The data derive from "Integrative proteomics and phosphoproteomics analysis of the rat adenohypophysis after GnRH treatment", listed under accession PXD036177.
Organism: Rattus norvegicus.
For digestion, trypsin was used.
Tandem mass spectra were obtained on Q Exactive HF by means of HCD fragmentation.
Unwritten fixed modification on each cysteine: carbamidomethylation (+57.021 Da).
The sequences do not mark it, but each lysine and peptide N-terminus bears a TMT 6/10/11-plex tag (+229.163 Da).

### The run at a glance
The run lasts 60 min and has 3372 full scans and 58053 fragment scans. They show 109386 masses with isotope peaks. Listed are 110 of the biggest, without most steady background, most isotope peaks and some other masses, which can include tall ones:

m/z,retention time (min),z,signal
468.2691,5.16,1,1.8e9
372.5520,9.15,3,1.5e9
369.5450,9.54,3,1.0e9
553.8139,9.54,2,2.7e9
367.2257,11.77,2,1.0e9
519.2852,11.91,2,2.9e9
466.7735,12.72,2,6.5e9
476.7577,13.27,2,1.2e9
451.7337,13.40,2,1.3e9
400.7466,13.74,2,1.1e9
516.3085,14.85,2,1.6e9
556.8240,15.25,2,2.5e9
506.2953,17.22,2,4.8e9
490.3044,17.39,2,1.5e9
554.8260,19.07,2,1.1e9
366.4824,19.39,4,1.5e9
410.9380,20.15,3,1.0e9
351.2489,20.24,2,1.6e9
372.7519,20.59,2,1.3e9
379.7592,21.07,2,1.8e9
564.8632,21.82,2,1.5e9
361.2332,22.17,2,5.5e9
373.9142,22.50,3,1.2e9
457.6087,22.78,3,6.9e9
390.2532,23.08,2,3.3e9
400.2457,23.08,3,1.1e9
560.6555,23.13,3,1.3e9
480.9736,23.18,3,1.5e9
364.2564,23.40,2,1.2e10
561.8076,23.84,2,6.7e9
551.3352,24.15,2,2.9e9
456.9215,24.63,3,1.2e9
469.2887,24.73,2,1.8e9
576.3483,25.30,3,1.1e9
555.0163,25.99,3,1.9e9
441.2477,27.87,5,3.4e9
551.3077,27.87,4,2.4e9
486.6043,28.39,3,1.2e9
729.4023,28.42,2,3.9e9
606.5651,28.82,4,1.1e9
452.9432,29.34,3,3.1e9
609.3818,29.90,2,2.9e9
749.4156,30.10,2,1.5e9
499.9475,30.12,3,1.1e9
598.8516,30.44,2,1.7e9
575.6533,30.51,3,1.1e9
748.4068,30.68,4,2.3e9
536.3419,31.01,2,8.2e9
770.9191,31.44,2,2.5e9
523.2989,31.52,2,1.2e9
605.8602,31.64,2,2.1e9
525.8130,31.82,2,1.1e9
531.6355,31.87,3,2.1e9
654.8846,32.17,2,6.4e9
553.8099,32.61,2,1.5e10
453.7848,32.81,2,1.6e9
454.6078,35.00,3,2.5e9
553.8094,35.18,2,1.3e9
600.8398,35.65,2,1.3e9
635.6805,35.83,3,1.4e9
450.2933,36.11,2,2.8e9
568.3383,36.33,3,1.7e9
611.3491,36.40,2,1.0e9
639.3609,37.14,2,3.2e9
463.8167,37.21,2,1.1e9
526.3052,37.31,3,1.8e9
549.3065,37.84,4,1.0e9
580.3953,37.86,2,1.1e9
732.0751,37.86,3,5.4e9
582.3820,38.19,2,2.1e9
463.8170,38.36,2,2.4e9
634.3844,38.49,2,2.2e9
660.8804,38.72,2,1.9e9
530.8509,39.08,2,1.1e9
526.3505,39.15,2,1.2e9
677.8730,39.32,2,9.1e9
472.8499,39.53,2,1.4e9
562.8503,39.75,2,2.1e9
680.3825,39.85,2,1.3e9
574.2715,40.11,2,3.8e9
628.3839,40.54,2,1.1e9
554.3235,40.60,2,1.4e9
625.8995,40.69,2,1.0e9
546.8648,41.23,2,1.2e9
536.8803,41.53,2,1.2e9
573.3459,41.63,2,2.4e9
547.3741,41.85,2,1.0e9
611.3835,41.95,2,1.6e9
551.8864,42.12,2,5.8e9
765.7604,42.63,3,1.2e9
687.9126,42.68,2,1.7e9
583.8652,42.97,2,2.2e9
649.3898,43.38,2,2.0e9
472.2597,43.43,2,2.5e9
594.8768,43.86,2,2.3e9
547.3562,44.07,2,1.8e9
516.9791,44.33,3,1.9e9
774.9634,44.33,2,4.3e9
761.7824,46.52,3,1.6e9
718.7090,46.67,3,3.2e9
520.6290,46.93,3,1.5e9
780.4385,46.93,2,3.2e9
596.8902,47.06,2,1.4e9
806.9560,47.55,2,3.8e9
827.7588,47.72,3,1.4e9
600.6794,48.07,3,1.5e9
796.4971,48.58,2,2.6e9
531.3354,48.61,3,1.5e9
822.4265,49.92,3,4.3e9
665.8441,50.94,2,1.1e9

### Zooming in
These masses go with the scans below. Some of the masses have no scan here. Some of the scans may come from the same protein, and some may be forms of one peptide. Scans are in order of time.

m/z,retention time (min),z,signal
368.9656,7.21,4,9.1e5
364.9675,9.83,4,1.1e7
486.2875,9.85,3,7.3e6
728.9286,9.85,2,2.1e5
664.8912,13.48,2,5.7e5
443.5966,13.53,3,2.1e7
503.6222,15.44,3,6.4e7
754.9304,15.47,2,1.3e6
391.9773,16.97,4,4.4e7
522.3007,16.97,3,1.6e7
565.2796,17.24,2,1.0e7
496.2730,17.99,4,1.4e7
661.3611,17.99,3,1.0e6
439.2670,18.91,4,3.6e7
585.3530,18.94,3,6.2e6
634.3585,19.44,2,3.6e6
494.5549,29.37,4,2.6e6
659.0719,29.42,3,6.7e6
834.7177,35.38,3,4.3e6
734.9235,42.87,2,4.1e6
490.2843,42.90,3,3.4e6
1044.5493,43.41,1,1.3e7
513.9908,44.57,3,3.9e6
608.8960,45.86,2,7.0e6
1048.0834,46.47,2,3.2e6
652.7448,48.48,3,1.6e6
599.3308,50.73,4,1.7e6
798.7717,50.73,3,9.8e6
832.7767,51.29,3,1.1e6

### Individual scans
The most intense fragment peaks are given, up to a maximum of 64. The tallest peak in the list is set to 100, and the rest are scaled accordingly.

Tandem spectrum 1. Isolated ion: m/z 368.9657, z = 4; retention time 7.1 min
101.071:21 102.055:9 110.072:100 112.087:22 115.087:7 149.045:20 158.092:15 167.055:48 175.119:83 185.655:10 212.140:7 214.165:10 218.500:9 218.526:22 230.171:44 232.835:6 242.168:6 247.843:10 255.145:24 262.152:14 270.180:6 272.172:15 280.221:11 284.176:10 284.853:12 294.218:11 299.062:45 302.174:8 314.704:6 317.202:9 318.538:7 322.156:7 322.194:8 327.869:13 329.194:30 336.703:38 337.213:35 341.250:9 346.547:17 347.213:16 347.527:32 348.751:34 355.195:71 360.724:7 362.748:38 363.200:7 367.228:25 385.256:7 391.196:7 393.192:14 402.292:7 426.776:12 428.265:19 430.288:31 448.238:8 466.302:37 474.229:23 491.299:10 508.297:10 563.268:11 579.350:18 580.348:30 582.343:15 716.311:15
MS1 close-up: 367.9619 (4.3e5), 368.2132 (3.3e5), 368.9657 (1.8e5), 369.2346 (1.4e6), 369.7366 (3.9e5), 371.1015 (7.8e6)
Peptide: KHQEVAM[Oxidation]R (0.99)
Protein: HCLS1-binding protein 3 (RGD1311331_predicted, A6HAL7)
Fragment matches: 101.071 (immonium Q), 102.055 (immonium E), 110.072 (immonium H), 112.087 (immonium R-NH3), 158.092 (y1-NH3+), 175.119 (y1+), 230.171 (intact tag), 242.168 (b2+++), 284.853 (b3+++), 294.218 (b1++), 322.156 (y2+), 327.869 (b4+++), 329.194 (y3-CH4SO+), 362.748 (b2++), 393.192 (y3+), 426.776 (b3++), 428.265 (y4-CH4SO+), 491.299 (b4++)

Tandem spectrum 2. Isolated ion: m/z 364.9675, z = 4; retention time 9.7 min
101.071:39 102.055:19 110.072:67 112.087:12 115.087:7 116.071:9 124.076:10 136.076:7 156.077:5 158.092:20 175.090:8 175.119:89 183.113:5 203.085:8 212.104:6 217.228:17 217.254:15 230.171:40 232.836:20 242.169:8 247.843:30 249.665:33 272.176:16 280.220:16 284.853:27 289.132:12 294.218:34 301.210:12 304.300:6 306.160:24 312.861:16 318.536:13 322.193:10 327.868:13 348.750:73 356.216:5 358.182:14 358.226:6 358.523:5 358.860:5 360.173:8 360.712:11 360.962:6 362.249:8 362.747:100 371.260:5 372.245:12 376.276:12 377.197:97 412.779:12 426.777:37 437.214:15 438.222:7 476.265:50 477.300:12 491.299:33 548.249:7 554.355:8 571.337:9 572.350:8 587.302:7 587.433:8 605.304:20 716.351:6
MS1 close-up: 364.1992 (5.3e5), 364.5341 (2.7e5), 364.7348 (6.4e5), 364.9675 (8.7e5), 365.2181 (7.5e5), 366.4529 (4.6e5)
Relative to scan 1, this peptide measures about 15.99 Da lighter. Shared peaks include scan 1's b1++, b2++, b2+++, b3++, b3+++, b4++, b4+++ and y1+. Shifted by that mass: scan 1's y2+ to 306.160, y3+ to 377.197.
Peptide: KHQEVAMR (0.99)
Protein: HCLS1-binding protein 3 (RGD1311331_predicted, A6HAL7)
Fragment matches: 101.071 (immonium Q), 102.055 (immonium E), 110.072 (immonium H), 112.087 (immonium R-NH3), 158.092 (y1-NH3+), 175.090 (AM-CO internal), 175.119 (y1+), 203.085 (AM internal), 230.171 (intact tag), 242.169 (b2+++), 284.853 (b3+++), 289.132 (y2-NH3+), 294.218 (b1++), 306.160 (y2+), 327.868 (b4+++), 358.182 (y6-H2O++), 360.173 (y3-NH3+), 360.712 (precursor-NH3++++), 360.962 (precursor-NH3++++ isotope), 362.747 (b2++), 377.197 (y3+), 426.777 (b3++), 476.265 (y4+), 491.299 (b4++), 587.302 (y5-H2O+), 587.433 (b1+), 605.304 (y5+)

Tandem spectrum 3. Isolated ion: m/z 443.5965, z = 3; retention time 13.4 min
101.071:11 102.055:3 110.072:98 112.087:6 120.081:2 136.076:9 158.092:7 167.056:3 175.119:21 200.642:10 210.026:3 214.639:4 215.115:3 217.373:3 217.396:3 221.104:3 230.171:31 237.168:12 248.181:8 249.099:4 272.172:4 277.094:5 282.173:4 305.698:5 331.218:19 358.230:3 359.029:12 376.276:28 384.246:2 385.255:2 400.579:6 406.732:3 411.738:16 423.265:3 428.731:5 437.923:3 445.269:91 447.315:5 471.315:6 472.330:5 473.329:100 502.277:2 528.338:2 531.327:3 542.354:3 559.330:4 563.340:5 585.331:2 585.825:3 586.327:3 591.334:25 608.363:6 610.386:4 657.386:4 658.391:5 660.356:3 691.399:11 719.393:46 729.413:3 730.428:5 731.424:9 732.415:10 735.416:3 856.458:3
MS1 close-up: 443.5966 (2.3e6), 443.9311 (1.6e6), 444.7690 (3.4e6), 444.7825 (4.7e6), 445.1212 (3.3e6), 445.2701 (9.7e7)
Peptide: TPYQHPK (0.98)
Protein: Interferon gamma inducible protein, isoform CRA_a (Ifi47, A6HDU9)
Fragment matches: 101.071 (immonium Q), 110.072 (immonium H), 136.076 (immonium Y), 230.171 (intact tag), 237.168 (y2++), 305.698 (y3++), 331.218 (b1+), 376.276 (y1+), 428.731 (b5++), 437.923 (precursor-NH3+++), 473.329 (y2+), 563.340 (a3+), 591.334 (b3+), 610.386 (y3+), 691.399 (a4+), 719.393 (b4+), 856.458 (b5+)

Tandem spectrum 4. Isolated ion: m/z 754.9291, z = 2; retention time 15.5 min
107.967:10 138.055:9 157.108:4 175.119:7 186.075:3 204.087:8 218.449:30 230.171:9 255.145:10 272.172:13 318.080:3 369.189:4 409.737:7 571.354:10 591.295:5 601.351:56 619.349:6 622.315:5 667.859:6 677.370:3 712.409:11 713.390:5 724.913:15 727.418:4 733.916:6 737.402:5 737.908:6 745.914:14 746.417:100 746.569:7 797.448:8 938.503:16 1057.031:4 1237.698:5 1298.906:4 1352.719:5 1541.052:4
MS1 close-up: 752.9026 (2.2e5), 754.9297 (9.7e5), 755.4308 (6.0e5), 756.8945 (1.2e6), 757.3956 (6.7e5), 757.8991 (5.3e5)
Peptide: GGARPELVNNPR (0.90)
Protein: A-kinase anchor protein SPHKAP (Sphkap, P0C6C0)
Fragment matches: 157.108 (y1-H2O+), 175.119 (y1+), 230.171 (intact tag), 255.145 (y2-NH3+), 272.172 (y2+), 369.189 (y3-NH3+), 571.354 (b4+), 619.349 (b10++), 712.409 (y6+), 746.417 (precursor-NH3++), 797.448 (b6+), 938.503 (y8+), 1237.698 (b10+)

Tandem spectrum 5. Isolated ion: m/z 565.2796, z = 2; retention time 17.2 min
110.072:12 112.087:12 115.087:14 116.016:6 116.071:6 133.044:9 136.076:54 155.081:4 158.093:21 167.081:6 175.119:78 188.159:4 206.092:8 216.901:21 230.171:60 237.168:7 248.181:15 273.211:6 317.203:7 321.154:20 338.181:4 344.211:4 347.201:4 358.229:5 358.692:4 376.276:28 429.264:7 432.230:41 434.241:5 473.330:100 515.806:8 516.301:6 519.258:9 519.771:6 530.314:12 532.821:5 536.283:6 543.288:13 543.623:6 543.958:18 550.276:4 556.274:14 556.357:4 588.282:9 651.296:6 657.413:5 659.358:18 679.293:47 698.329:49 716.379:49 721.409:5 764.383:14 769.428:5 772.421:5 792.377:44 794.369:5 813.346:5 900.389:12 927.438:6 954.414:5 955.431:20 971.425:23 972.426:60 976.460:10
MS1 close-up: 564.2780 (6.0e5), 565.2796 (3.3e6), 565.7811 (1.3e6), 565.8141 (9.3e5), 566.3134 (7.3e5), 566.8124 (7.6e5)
Peptide: SDSCLYR (0.99)
Protein: A-kinase anchor protein SPHKAP (Sphkap, P0C6C0)
Fragment matches: 112.087 (immonium R-NH3), 133.044 (immonium C(cam)), 136.076 (immonium Y), 158.093 (y1-NH3+), 175.119 (y1+), 230.171 (intact tag), 317.203 (b1+), 321.154 (y2-NH3+), 338.181 (y2+), 432.230 (b2+), 434.241 (y3-NH3+), 519.258 (b3+), 556.274 (precursor-H2O++), 651.296 (a4+), 679.293 (b4+), 698.329 (y5+), 764.383 (a5+), 792.377 (b5+)

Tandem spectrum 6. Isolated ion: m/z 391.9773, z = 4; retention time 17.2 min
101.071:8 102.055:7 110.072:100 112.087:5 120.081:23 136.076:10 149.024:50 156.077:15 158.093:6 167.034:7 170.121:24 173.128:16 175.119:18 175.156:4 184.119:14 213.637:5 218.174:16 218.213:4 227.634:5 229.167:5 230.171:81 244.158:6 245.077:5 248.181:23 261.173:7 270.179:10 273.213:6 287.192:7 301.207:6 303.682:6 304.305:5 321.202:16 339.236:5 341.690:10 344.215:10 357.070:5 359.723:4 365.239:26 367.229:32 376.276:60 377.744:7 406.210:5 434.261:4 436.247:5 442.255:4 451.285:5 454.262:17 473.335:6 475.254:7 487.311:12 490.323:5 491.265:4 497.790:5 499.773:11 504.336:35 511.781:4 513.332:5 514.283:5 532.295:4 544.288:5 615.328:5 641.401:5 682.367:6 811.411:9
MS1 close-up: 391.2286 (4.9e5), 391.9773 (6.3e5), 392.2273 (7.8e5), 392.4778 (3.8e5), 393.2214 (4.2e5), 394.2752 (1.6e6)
Peptide: HSIDELHQK (0.99)
Protein: A-kinase anchor protein SPHKAP (Sphkap, P0C6C0)
Fragment matches: 101.071 (immonium Q), 102.055 (immonium E), 110.072 (immonium H), 184.119 (b1++), 227.634 (b2++), 230.171 (intact tag), 244.158 (y2-NH3++), 245.077 (DE internal), 321.202 (y3++), 339.236 (a1+), 341.690 (b4++), 367.229 (b1+), 376.276 (y1+), 377.744 (y4++), 406.210 (b5++), 436.247 (b2-H2O+), 442.255 (y5++), 454.262 (b2+), 487.311 (y2-NH3+), 491.265 (y6-NH3++), 499.773 (y6++), 504.336 (y2+), 641.401 (y3+), 682.367 (b4+), 811.411 (b5+)

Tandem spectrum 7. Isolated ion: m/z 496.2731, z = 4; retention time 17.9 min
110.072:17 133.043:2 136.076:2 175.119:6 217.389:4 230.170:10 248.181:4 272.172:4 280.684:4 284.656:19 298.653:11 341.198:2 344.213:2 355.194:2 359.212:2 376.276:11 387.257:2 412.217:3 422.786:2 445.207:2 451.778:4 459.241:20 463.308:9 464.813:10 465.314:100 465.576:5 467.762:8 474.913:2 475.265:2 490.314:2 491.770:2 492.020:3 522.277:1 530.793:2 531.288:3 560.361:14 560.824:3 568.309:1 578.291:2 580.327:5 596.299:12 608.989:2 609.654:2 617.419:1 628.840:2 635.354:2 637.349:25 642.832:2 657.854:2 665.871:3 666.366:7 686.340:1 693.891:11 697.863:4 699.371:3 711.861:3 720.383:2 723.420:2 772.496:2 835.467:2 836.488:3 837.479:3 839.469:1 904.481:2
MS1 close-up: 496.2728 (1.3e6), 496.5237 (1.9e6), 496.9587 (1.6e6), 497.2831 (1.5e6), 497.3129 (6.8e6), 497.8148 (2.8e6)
Peptide: NDHLNVRPSCPSK (0.99)
Protein: A-kinase anchor protein SPHKAP (Sphkap, P0C6C0)
Fragment matches: 110.072 (immonium H), 133.043 (immonium C(cam)), 230.170 (intact tag), 272.172 (y3-NH3++), 280.684 (y3++), 298.653 (b3++), 344.213 (b1+), 355.194 (b4++), 376.276 (y1+), 412.217 (b5++), 459.241 (b2+), 463.308 (y2+), 474.913 (b10+++), 491.770 (precursor-H2O++++), 492.020 (precursor-NH3++++), 522.277 (y7-NH3++), 530.793 (y7++), 531.288 (b7-NH3++), 560.361 (y3+), 568.309 (a3+), 578.291 (b3-H2O+), 580.327 (y8++), 596.299 (b3+), 628.840 (y9-NH3++), 637.349 (y9++), 693.891 (y10++), 711.861 (b10++), 904.481 (y6+)

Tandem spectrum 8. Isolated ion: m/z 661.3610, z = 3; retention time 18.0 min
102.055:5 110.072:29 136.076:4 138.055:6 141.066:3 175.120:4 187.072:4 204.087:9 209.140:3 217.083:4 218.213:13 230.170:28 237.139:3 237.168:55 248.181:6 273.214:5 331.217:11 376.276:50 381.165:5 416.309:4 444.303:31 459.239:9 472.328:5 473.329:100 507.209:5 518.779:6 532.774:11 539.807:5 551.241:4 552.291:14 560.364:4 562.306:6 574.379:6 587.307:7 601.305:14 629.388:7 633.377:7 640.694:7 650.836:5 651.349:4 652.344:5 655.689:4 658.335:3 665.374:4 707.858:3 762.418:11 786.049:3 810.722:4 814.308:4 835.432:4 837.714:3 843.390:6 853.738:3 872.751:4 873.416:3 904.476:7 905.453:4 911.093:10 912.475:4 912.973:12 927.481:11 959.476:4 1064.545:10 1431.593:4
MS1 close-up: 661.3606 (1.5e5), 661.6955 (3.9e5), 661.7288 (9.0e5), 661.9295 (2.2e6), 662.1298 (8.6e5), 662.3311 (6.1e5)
The same neutral mass as scan 7, at another charge and at about the same time. The peaks in common include that scan's b2+, y1+, y3+ and y6+.
Peptide: NDHLNVRPSCPSK (0.70); else NDHLNVRPSCSPK (0.20)
Protein: A-kinase anchor protein SPHKAP (Sphkap, P0C6C0), if the peptide is right
Fragment matches, taking the likeliest candidate: 110.072 (immonium H), 230.170 (intact tag), 376.276 (y1+), 459.239 (b2+), 539.807 (b7++), 560.364 (y3+), 655.689 (precursor-NH3+++), 762.418 (y11++), 904.476 (y6+)

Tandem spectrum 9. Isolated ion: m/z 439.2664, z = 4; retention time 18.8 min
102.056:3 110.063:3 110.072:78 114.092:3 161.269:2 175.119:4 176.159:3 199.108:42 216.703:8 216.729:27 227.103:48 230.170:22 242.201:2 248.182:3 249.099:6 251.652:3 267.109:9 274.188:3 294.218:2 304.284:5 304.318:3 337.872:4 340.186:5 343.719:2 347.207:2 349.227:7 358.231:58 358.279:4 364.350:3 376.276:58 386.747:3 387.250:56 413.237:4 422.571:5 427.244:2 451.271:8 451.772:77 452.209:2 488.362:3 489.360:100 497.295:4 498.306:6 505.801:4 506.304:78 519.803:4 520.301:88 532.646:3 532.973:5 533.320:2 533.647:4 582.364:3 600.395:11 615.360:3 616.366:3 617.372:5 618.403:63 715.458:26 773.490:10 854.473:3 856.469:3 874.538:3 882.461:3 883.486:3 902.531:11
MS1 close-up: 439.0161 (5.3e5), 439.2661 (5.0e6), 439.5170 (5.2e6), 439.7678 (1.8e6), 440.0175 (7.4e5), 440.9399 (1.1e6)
Peptide: KADEHPELK (0.99)
Protein: A-kinase anchor protein SPHKAP (Sphkap, P0C6C0)
Fragment matches: 102.056 (immonium E), 110.072 (immonium H), 199.108 (PE-CO internal), 227.103 (PE internal), 230.170 (intact tag), 249.099 (EH-H2O internal), 267.109 (EH internal), 294.218 (b1++), 340.186 (PEL internal), 349.227 (y4-H2O++), 358.231 (y4++), 376.276 (y1+), 387.250 (b3++), 422.571 (b7+++), 451.772 (b4++), 489.360 (y2+), 520.301 (b5++), 600.395 (y3-H2O+), 618.403 (y3+), 715.458 (y4+), 773.490 (b3+), 874.538 (a4+), 902.531 (b4+)

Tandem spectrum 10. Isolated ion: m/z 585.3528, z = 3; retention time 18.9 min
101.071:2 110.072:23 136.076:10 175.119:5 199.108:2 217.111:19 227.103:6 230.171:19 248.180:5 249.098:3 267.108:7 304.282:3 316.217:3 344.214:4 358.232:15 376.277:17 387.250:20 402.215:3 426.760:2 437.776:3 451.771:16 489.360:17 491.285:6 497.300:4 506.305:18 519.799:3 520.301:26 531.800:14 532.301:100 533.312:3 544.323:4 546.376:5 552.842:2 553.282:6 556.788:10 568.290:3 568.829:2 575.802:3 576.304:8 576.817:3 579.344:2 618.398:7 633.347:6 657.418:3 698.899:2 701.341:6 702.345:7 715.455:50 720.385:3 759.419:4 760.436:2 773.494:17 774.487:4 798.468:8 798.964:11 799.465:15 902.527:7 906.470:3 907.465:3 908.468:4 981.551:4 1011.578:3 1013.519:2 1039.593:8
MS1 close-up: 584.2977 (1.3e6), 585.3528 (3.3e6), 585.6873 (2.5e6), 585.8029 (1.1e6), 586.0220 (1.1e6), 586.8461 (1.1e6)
The same neutral mass as scan 9, in a different charge state and at about the same time. Shared peaks include that scan's b4+, b4++, b5++, y1+, y2+, y3+, y4+ and y4++.
Peptide: KADEHPELK (0.99)
Protein: A-kinase anchor protein SPHKAP (Sphkap, P0C6C0)
Fragment matches: 110.072 (immonium H), 199.108 (PE-CO internal), 227.103 (PE internal), 230.171 (intact tag), 249.098 (EH-H2O internal), 267.108 (EH internal), 358.232 (y4++), 376.277 (y1+), 387.250 (b3++), 426.760 (y5++), 451.771 (b4++), 489.360 (y2+), 491.285 (y6++), 520.301 (b5++), 568.829 (b6++), 575.802 (y8-NH3++), 579.344 (precursor-H2O+++), 618.398 (y3+), 633.347 (b7++), 715.455 (y4+), 773.494 (b3+), 902.527 (b4+), 981.551 (y6+), 1039.593 (b5+)

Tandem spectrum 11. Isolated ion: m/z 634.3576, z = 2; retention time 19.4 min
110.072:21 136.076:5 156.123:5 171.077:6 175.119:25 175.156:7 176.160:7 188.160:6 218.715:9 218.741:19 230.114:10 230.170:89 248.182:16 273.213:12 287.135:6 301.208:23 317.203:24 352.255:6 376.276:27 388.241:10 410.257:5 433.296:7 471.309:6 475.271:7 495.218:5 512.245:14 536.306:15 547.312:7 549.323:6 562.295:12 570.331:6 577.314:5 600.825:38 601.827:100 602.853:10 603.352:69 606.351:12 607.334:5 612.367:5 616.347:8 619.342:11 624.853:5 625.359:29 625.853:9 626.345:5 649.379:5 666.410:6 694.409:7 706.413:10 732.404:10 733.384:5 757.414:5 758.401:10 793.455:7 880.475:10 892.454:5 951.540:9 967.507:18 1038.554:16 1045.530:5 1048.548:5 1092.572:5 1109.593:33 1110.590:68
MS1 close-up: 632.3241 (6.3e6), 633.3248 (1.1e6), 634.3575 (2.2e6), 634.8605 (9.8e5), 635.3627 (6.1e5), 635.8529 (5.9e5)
Peptide: ASSSGLCK (0.99)
Protein: A-kinase anchor protein SPHKAP (Sphkap, P0C6C0)
Fragment matches: 230.170 (intact tag), 273.213 (a1+), 301.208 (b1+), 376.276 (y1+), 388.241 (b2+), 475.271 (b3+), 536.306 (y2+), 562.295 (b4+), 625.359 (precursor-H2O++), 625.853 (precursor-NH3++), 706.413 (y4+), 732.404 (b6+), 793.455 (y5+), 880.475 (y6+), 967.507 (y7+)

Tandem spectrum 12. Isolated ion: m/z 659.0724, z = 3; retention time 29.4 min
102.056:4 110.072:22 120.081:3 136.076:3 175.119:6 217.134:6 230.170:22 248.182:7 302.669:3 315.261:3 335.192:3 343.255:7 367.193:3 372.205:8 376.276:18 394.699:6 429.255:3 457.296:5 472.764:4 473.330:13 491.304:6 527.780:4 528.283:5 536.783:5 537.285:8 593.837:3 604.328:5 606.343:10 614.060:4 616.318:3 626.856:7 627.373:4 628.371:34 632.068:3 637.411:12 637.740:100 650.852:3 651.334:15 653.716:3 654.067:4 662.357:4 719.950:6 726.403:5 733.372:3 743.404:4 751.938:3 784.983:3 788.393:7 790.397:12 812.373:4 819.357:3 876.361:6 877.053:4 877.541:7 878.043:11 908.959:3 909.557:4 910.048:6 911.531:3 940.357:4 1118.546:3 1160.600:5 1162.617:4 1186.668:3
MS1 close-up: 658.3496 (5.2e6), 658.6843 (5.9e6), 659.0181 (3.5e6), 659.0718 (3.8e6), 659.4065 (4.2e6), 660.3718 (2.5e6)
Peptide: LINSM[Oxidation]NVQKPK (0.90)
Protein: A-kinase anchor protein SPHKAP (Sphkap, P0C6C0)
Fragment matches: 230.170 (intact tag), 315.261 (a1+), 343.255 (b1+), 376.276 (y1+), 473.330 (y2+), 637.740 (precursor-CH4SO+++), 751.938 (b9++)

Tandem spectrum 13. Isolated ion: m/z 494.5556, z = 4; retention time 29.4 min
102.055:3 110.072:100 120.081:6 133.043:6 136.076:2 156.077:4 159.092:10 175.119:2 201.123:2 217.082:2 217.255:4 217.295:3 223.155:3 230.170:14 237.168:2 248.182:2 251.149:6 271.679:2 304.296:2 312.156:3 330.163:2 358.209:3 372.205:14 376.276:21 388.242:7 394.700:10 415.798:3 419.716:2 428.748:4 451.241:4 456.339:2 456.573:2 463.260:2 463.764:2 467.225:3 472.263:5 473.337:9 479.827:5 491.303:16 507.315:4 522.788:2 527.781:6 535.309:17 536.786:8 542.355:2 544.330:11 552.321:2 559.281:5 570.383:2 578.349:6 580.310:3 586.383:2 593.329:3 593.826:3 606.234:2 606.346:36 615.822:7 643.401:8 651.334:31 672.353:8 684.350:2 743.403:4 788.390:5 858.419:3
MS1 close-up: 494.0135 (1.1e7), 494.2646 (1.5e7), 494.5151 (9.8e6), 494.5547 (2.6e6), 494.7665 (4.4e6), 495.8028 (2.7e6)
Peptide: LINSM[Oxidation]NVQKPK (0.90)
Protein: A-kinase anchor protein SPHKAP (Sphkap, P0C6C0)
Fragment matches: 230.170 (intact tag), 237.168 (y2++), 376.276 (y1+), 415.798 (y3++), 456.339 (b2+), 479.827 (y4++), 570.383 (b3+), 586.383 (y6++)

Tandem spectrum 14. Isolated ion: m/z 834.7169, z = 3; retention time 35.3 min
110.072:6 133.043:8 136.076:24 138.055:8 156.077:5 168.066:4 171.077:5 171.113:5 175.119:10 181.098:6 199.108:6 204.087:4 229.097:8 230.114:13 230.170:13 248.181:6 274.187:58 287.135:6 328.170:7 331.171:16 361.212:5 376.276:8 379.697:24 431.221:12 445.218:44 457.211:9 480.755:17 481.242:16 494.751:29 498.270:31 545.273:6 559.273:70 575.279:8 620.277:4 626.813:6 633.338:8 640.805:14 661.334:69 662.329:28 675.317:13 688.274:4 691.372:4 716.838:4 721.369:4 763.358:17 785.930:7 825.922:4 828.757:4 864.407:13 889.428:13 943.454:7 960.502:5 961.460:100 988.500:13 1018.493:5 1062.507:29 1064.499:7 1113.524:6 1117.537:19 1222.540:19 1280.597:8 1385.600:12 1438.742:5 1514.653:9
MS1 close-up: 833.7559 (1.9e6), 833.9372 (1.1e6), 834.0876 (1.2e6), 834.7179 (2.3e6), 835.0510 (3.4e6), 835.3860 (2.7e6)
Peptide: MHYPMVEYCTPTTSGEDVR (0.99)
Protein: Dystrophin (Dmd, P11530)
Fragment matches: 110.072 (immonium H), 133.043 (immonium C(cam)), 136.076 (immonium Y), 171.113 (TP-CO internal), 175.119 (y1+), 181.098 (TP-H2O internal), 199.108 (TP internal), 230.170 (intact tag), 274.187 (y2+), 328.170 (PMV internal), 331.171 (b3++), 361.212 (b1+), 379.697 (b4++), 445.218 (b5++), 457.211 (PMVE internal), 494.751 (b6++), 498.270 (b2+), 559.273 (b7++), 575.279 (y5+), 620.277 (PMVEY internal), 633.338 (a3+), 640.805 (b8++), 661.334 (b3+), 763.358 (y7+), 864.407 (y8+), 889.428 (b5+), 943.454 (y9-H2O+), 960.502 (a6+), 961.460 (y9+), 988.500 (b6+), 1062.507 (y10+), 1117.537 (b7+), 1222.540 (y11+), 1280.597 (b8+), 1385.600 (y12+), 1514.653 (y13+)

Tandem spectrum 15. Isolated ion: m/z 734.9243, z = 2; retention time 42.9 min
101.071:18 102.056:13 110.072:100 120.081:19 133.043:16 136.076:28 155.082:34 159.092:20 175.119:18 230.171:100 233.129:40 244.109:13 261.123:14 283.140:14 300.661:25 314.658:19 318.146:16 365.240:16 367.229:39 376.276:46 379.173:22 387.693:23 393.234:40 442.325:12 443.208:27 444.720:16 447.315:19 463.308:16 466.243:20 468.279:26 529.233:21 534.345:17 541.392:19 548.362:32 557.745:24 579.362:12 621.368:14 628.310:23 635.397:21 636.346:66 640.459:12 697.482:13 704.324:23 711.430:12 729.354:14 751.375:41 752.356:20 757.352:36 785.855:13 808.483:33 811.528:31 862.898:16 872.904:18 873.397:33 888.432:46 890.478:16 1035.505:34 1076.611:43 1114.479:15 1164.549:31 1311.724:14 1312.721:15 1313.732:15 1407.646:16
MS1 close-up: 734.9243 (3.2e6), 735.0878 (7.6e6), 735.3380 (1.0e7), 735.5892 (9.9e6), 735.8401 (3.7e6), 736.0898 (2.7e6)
Peptide: YPEASLPPLPR (0.90)
Protein: HCLS1-binding protein 3 (RGD1311331_predicted, A6HAL7)
Fragment matches: 102.056 (immonium E), 136.076 (immonium Y), 175.119 (y1+), 230.171 (intact tag), 365.240 (a1+), 393.234 (b1+), 579.362 (y5+), 890.478 (b6+), 1076.611 (y10+)

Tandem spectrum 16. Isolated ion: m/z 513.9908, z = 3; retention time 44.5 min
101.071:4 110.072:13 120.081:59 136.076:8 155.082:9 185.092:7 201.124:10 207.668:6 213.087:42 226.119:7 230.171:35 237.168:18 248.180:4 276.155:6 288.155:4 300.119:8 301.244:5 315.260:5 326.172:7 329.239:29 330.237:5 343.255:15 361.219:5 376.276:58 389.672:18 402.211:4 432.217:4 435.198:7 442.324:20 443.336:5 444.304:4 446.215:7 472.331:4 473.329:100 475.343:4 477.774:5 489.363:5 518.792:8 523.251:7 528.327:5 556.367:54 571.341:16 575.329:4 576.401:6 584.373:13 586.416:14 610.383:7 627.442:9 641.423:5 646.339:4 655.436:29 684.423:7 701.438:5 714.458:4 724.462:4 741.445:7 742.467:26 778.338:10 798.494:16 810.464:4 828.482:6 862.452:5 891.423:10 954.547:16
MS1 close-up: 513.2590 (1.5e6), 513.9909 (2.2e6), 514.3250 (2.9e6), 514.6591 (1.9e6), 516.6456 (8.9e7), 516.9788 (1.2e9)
Peptide: LVNVSPDLPK (0.99)
Protein: A-kinase anchor protein SPHKAP (Sphkap, P0C6C0)
Fragment matches: 185.092 (SP internal), 213.087 (PD internal), 230.171 (intact tag), 237.168 (y2++), 300.119 (SPD internal), 315.260 (a1+), 326.172 (PDL internal), 343.255 (b1+), 376.276 (y1+), 442.324 (b2+), 473.329 (y2+), 556.367 (b3+), 586.416 (y3+), 627.442 (a4+), 655.436 (b4+), 701.438 (y4+), 724.462 (b5-H2O+), 742.467 (b5+), 798.494 (y5+), 954.547 (b7+)

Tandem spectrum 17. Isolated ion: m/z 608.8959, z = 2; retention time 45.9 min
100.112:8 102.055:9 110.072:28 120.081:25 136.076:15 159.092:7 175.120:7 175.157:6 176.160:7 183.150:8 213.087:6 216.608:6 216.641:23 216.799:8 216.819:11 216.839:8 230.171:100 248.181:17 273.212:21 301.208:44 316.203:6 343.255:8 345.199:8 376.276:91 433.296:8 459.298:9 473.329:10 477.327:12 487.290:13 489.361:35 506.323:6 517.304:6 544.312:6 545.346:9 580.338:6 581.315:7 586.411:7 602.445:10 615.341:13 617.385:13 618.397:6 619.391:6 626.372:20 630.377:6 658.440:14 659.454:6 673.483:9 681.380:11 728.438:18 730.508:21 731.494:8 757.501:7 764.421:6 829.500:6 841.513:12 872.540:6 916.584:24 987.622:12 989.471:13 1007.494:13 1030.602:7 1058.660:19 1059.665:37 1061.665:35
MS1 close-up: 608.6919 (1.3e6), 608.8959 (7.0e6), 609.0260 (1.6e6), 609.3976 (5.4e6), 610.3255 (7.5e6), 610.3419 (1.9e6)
Peptide: AWGALIK (0.99)
Protein: Nuclear cap-binding protein subunit 3 (Ncbp3, D3ZXL5)
Fragment matches: 159.092 (immonium W), 230.171 (intact tag), 273.212 (a1+), 301.208 (b1+), 376.276 (y1+), 459.298 (a2+), 487.290 (b2+), 489.361 (y2+), 544.312 (b3+), 602.445 (y3+), 615.341 (b4+), 673.483 (y4+), 728.438 (b5+), 730.508 (y5+), 841.513 (b6+), 916.584 (y6+)

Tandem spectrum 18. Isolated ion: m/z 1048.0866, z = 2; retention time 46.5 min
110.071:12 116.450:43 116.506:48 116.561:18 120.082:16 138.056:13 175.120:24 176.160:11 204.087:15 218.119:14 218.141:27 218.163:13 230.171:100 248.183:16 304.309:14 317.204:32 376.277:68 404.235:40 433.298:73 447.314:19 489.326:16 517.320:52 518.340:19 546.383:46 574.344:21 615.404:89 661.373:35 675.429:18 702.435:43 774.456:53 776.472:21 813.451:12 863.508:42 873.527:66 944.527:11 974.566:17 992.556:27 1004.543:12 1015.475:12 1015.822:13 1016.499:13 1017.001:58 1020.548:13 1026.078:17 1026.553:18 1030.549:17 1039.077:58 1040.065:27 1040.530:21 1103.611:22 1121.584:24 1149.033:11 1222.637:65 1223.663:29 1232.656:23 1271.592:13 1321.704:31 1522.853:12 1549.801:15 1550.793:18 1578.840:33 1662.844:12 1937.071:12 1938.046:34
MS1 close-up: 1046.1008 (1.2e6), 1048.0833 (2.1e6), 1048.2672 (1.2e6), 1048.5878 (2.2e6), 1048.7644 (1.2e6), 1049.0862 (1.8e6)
Peptide: SSIGSLVTEESTELGK (0.99)
Protein: A-kinase anchor protein SPHKAP (Sphkap, P0C6C0)
Fragment matches: 230.171 (intact tag), 317.204 (b1+), 376.277 (y1+), 404.235 (b2+), 433.298 (y2+), 489.326 (a3+), 517.320 (b3+), 546.383 (y3+), 574.344 (b4+), 661.373 (b5+), 675.429 (y4+), 774.456 (b6+), 776.472 (y5+), 863.508 (y6+), 873.527 (b7+), 974.566 (b8+), 992.556 (y7+), 1039.077 (precursor-H2O++), 1103.611 (b9+), 1121.584 (y8+), 1222.637 (y9+), 1232.656 (b10+), 1321.704 (y10+), 1549.801 (b13+), 1550.793 (b13+ isotope), 1578.840 (y13+), 1662.844 (b14+)

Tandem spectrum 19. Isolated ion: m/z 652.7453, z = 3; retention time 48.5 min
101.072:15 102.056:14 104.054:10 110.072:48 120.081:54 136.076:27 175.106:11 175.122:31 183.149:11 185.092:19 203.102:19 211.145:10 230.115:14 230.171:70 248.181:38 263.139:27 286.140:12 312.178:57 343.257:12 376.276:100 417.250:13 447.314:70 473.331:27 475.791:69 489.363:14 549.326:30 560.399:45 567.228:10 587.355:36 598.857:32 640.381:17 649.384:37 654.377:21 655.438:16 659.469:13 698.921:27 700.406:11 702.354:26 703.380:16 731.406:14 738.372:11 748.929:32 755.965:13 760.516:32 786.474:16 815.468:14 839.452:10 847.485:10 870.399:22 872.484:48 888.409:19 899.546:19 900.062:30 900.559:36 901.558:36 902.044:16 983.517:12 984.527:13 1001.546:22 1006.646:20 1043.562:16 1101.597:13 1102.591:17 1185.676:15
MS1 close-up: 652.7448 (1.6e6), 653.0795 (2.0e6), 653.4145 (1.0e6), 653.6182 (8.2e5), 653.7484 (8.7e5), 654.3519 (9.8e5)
Peptide: TFKDFVTVIAK (0.99)
Protein: Sulfhydryl oxidase (Qsox2, D3ZP13)
Fragment matches: 120.081 (immonium F), 230.171 (intact tag), 376.276 (y1+), 447.314 (y2+), 475.791 (b4++), 549.326 (b5++), 560.399 (y3+), 598.857 (b6++), 640.381 (b7-H2O++), 649.384 (b7++), 659.469 (y4+), 698.921 (b8++), 760.516 (y5+), 1006.646 (y7+)

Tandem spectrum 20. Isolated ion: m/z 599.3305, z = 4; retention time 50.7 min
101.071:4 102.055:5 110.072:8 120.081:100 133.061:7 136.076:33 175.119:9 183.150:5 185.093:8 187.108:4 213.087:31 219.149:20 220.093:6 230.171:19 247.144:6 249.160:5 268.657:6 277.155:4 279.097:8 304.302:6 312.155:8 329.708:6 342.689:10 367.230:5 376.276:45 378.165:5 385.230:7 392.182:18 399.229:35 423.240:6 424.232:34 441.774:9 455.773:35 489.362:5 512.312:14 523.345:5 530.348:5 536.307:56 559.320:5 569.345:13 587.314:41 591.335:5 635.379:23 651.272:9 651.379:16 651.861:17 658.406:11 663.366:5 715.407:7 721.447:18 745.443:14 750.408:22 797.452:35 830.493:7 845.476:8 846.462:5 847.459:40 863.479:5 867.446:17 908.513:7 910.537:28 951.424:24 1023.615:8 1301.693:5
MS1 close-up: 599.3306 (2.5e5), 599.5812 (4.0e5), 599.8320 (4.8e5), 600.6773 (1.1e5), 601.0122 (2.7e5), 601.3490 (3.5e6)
Peptide: HGYPLILYDVFPDVCK (0.99)
Protein: 3-hydroxyisobutyrate dehydrogenase, mitochondrial (Hibadh, P29266)
Fragment matches: 110.072 (immonium H), 120.081 (immonium F), 136.076 (immonium Y), 185.093 (PD-CO internal), 213.087 (PD internal), 219.149 (VF-CO internal), 230.171 (intact tag), 247.144 (VF internal), 249.160 (LY-CO internal), 268.657 (y2++), 277.155 (LY internal), 279.097 (YD internal), 312.155 (PDV internal), 342.689 (b4++), 367.230 (b1+), 376.276 (y1+), 378.165 (YDV internal), 392.182 (LYD internal), 399.229 (b5++), 424.232 (y5++), 455.773 (b6++), 512.312 (b7++), 536.307 (y2+), 559.320 (a3+), 587.314 (b3+), 635.379 (y3+), 715.407 (PLILYD internal), 750.408 (y4+), 797.452 (b5+), 847.459 (y5+), 910.537 (b6+), 1023.615 (b7+), 1301.693 (b9+)

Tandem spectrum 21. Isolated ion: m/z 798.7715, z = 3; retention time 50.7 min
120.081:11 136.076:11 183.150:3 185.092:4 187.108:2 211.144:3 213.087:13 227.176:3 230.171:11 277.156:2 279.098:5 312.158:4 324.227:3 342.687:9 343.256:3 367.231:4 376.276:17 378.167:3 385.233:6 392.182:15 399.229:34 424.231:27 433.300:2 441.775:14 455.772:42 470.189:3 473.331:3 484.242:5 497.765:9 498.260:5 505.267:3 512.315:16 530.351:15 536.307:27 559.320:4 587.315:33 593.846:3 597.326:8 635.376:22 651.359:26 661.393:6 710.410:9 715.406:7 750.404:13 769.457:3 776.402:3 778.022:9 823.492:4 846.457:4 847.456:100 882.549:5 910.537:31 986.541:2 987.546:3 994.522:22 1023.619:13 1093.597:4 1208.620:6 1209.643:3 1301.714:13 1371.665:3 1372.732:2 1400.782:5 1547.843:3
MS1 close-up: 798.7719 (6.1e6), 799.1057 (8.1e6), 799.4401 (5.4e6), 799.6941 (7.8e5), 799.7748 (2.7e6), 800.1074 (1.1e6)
Same neutral mass as scan 20, at another charge and at about the same time. Shared peaks include scan 20's b7++, b9+, y1+, y2+, y3+, y4+, y5+ and y5++.
Peptide: HGYPLILYDVFPDVCK (0.99)
Protein: 3-hydroxyisobutyrate dehydrogenase, mitochondrial (Hibadh, P29266)
Fragment matches: 120.081 (immonium F), 136.076 (immonium Y), 183.150 (PL-CO internal), 185.092 (PD-CO internal), 211.144 (PL internal), 213.087 (PD internal), 227.176 (LI internal), 230.171 (intact tag), 277.156 (LY internal), 279.098 (YD internal), 312.158 (PDV internal), 324.227 (PLI internal), 342.687 (b4++), 367.231 (b1+), 376.276 (y1+), 378.167 (YDV internal), 392.182 (LYD internal), 399.229 (b5++), 424.231 (y5++), 455.772 (b6++), 497.765 (y6++), 505.267 (ILYD internal), 512.315 (b7++), 536.307 (y2+), 559.320 (a3+), 587.315 (b3+), 593.846 (b8++), 635.376 (y3+), 651.359 (b9++), 715.406 (PLILYD internal), 750.404 (y4+), 847.456 (y5+), 910.537 (b6+), 994.522 (y6+), 1023.619 (b7+), 1093.597 (y7+), 1208.620 (y8+), 1301.714 (b9+), 1400.782 (b10+), 1547.843 (b11+)

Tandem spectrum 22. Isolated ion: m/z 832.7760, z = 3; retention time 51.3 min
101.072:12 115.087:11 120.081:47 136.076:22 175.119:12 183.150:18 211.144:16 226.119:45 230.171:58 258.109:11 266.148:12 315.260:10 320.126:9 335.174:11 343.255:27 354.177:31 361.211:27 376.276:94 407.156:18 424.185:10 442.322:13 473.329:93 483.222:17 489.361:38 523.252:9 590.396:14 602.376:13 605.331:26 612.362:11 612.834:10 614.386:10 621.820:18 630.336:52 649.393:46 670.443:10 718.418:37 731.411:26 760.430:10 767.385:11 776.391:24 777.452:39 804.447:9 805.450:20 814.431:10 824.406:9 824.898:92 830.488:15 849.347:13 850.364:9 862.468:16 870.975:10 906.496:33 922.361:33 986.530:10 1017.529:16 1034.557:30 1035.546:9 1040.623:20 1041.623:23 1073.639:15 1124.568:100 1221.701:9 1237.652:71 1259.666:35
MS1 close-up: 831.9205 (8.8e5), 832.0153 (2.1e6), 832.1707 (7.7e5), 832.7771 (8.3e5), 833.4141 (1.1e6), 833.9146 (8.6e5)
Peptide: MPFISGFDLPQQEQCLK (0.99)
Protein: Interferon gamma inducible protein, isoform CRA_a (Ifi47, A6HDU9)
Fragment matches: 101.072 (immonium Q), 120.081 (immonium F), 183.150 (LP-CO internal), 211.144 (LP internal), 226.119 (PQ internal), 230.171 (intact tag), 258.109 (QE internal), 320.126 (GFD internal), 354.177 (PQQ internal), 361.211 (b1+), 376.276 (y1+), 407.156 (SGFD internal), 483.222 (PQQE internal), 489.361 (y2+), 605.331 (b3+), 621.820 (y8-NH3++), 630.336 (y8++), 649.393 (y3+), 718.418 (b4+), 760.430 (y4-NH3+), 777.452 (y4+), 805.450 (b5+), 862.468 (b6+), 906.496 (y5+), 1017.529 (y6-NH3+), 1034.557 (y6+), 1124.568 (b8+), 1237.652 (b9+), 1259.666 (y8+)

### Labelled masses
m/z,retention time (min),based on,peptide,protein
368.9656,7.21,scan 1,KHQEVAM[Oxidation]R,HCLS1-binding protein 3 (A6HAL7)
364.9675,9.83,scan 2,KHQEVAMR,HCLS1-binding protein 3 (A6HAL7)
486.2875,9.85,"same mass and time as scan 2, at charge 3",KHQEVAMR,HCLS1-binding protein 3 (A6HAL7)
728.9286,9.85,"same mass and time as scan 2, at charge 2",KHQEVAMR,HCLS1-binding protein 3 (A6HAL7)
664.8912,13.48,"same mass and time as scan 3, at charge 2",TPYQHPK,Ifi47
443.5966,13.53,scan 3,TPYQHPK,Ifi47
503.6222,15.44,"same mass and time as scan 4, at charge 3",GGARPELVNNPR,Sphkap
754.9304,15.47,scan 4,GGARPELVNNPR,Sphkap
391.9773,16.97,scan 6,HSIDELHQK,Sphkap
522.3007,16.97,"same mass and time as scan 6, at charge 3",HSIDELHQK,Sphkap
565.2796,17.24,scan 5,SDSCLYR,Sphkap
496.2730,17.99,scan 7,NDHLNVRPSCPSK,Sphkap
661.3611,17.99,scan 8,NDHLNVRPSCPSK (uncertain),"Sphkap, if the peptide is right"
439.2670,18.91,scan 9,KADEHPELK,Sphkap
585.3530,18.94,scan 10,KADEHPELK,Sphkap
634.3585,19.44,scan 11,ASSSGLCK,Sphkap
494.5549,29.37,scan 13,LINSM[Oxidation]NVQKPK,Sphkap
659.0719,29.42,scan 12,LINSM[Oxidation]NVQKPK,Sphkap
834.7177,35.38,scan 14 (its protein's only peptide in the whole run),MHYPMVEYCTPTTSGEDVR,Dmd (rests on one peptide)
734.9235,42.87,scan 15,YPEASLPPLPR,HCLS1-binding protein 3 (A6HAL7)
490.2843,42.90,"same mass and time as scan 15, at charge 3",YPEASLPPLPR,HCLS1-binding protein 3 (A6HAL7)
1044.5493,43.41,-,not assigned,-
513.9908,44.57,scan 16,LVNVSPDLPK,Sphkap
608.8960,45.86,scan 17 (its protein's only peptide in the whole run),AWGALIK,Ncbp3 (rests on one peptide)
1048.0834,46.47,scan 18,SSIGSLVTEESTELGK,Sphkap
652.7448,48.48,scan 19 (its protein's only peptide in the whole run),TFKDFVTVIAK,Qsox2 (rests on one peptide)
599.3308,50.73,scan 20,HGYPLILYDVFPDVCK,Hibadh
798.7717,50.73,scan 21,HGYPLILYDVFPDVCK,Hibadh
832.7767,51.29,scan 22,MPFISGFDLPQQEQCLK,Ifi47

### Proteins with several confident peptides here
- Scans 1, 2 and 15: 2 peptides of HCLS1-binding protein 3 (RGD1311331_predicted, A6HAL7). These scans cover residues 85-95 and 215-222 of its 395 residues.
- Scans 3 and 22: 2 peptides of Interferon gamma inducible protein, isoform CRA_a (Ifi47, A6HDU9). These scans cover residues 129-135 and 315-331 of its 432 residues.
- Scans 4, 5, 6, 7, 9, 10, 11, 12, 13, 16 and 18: 9 peptides of A-kinase anchor protein SPHKAP (Sphkap, P0C6C0). These scans cover residues 102-122, 593-608, 674-682, 776-787, 987-995, 1152-1164 and 1261-1275 of its 1683 residues. Scan 8 may belong here too.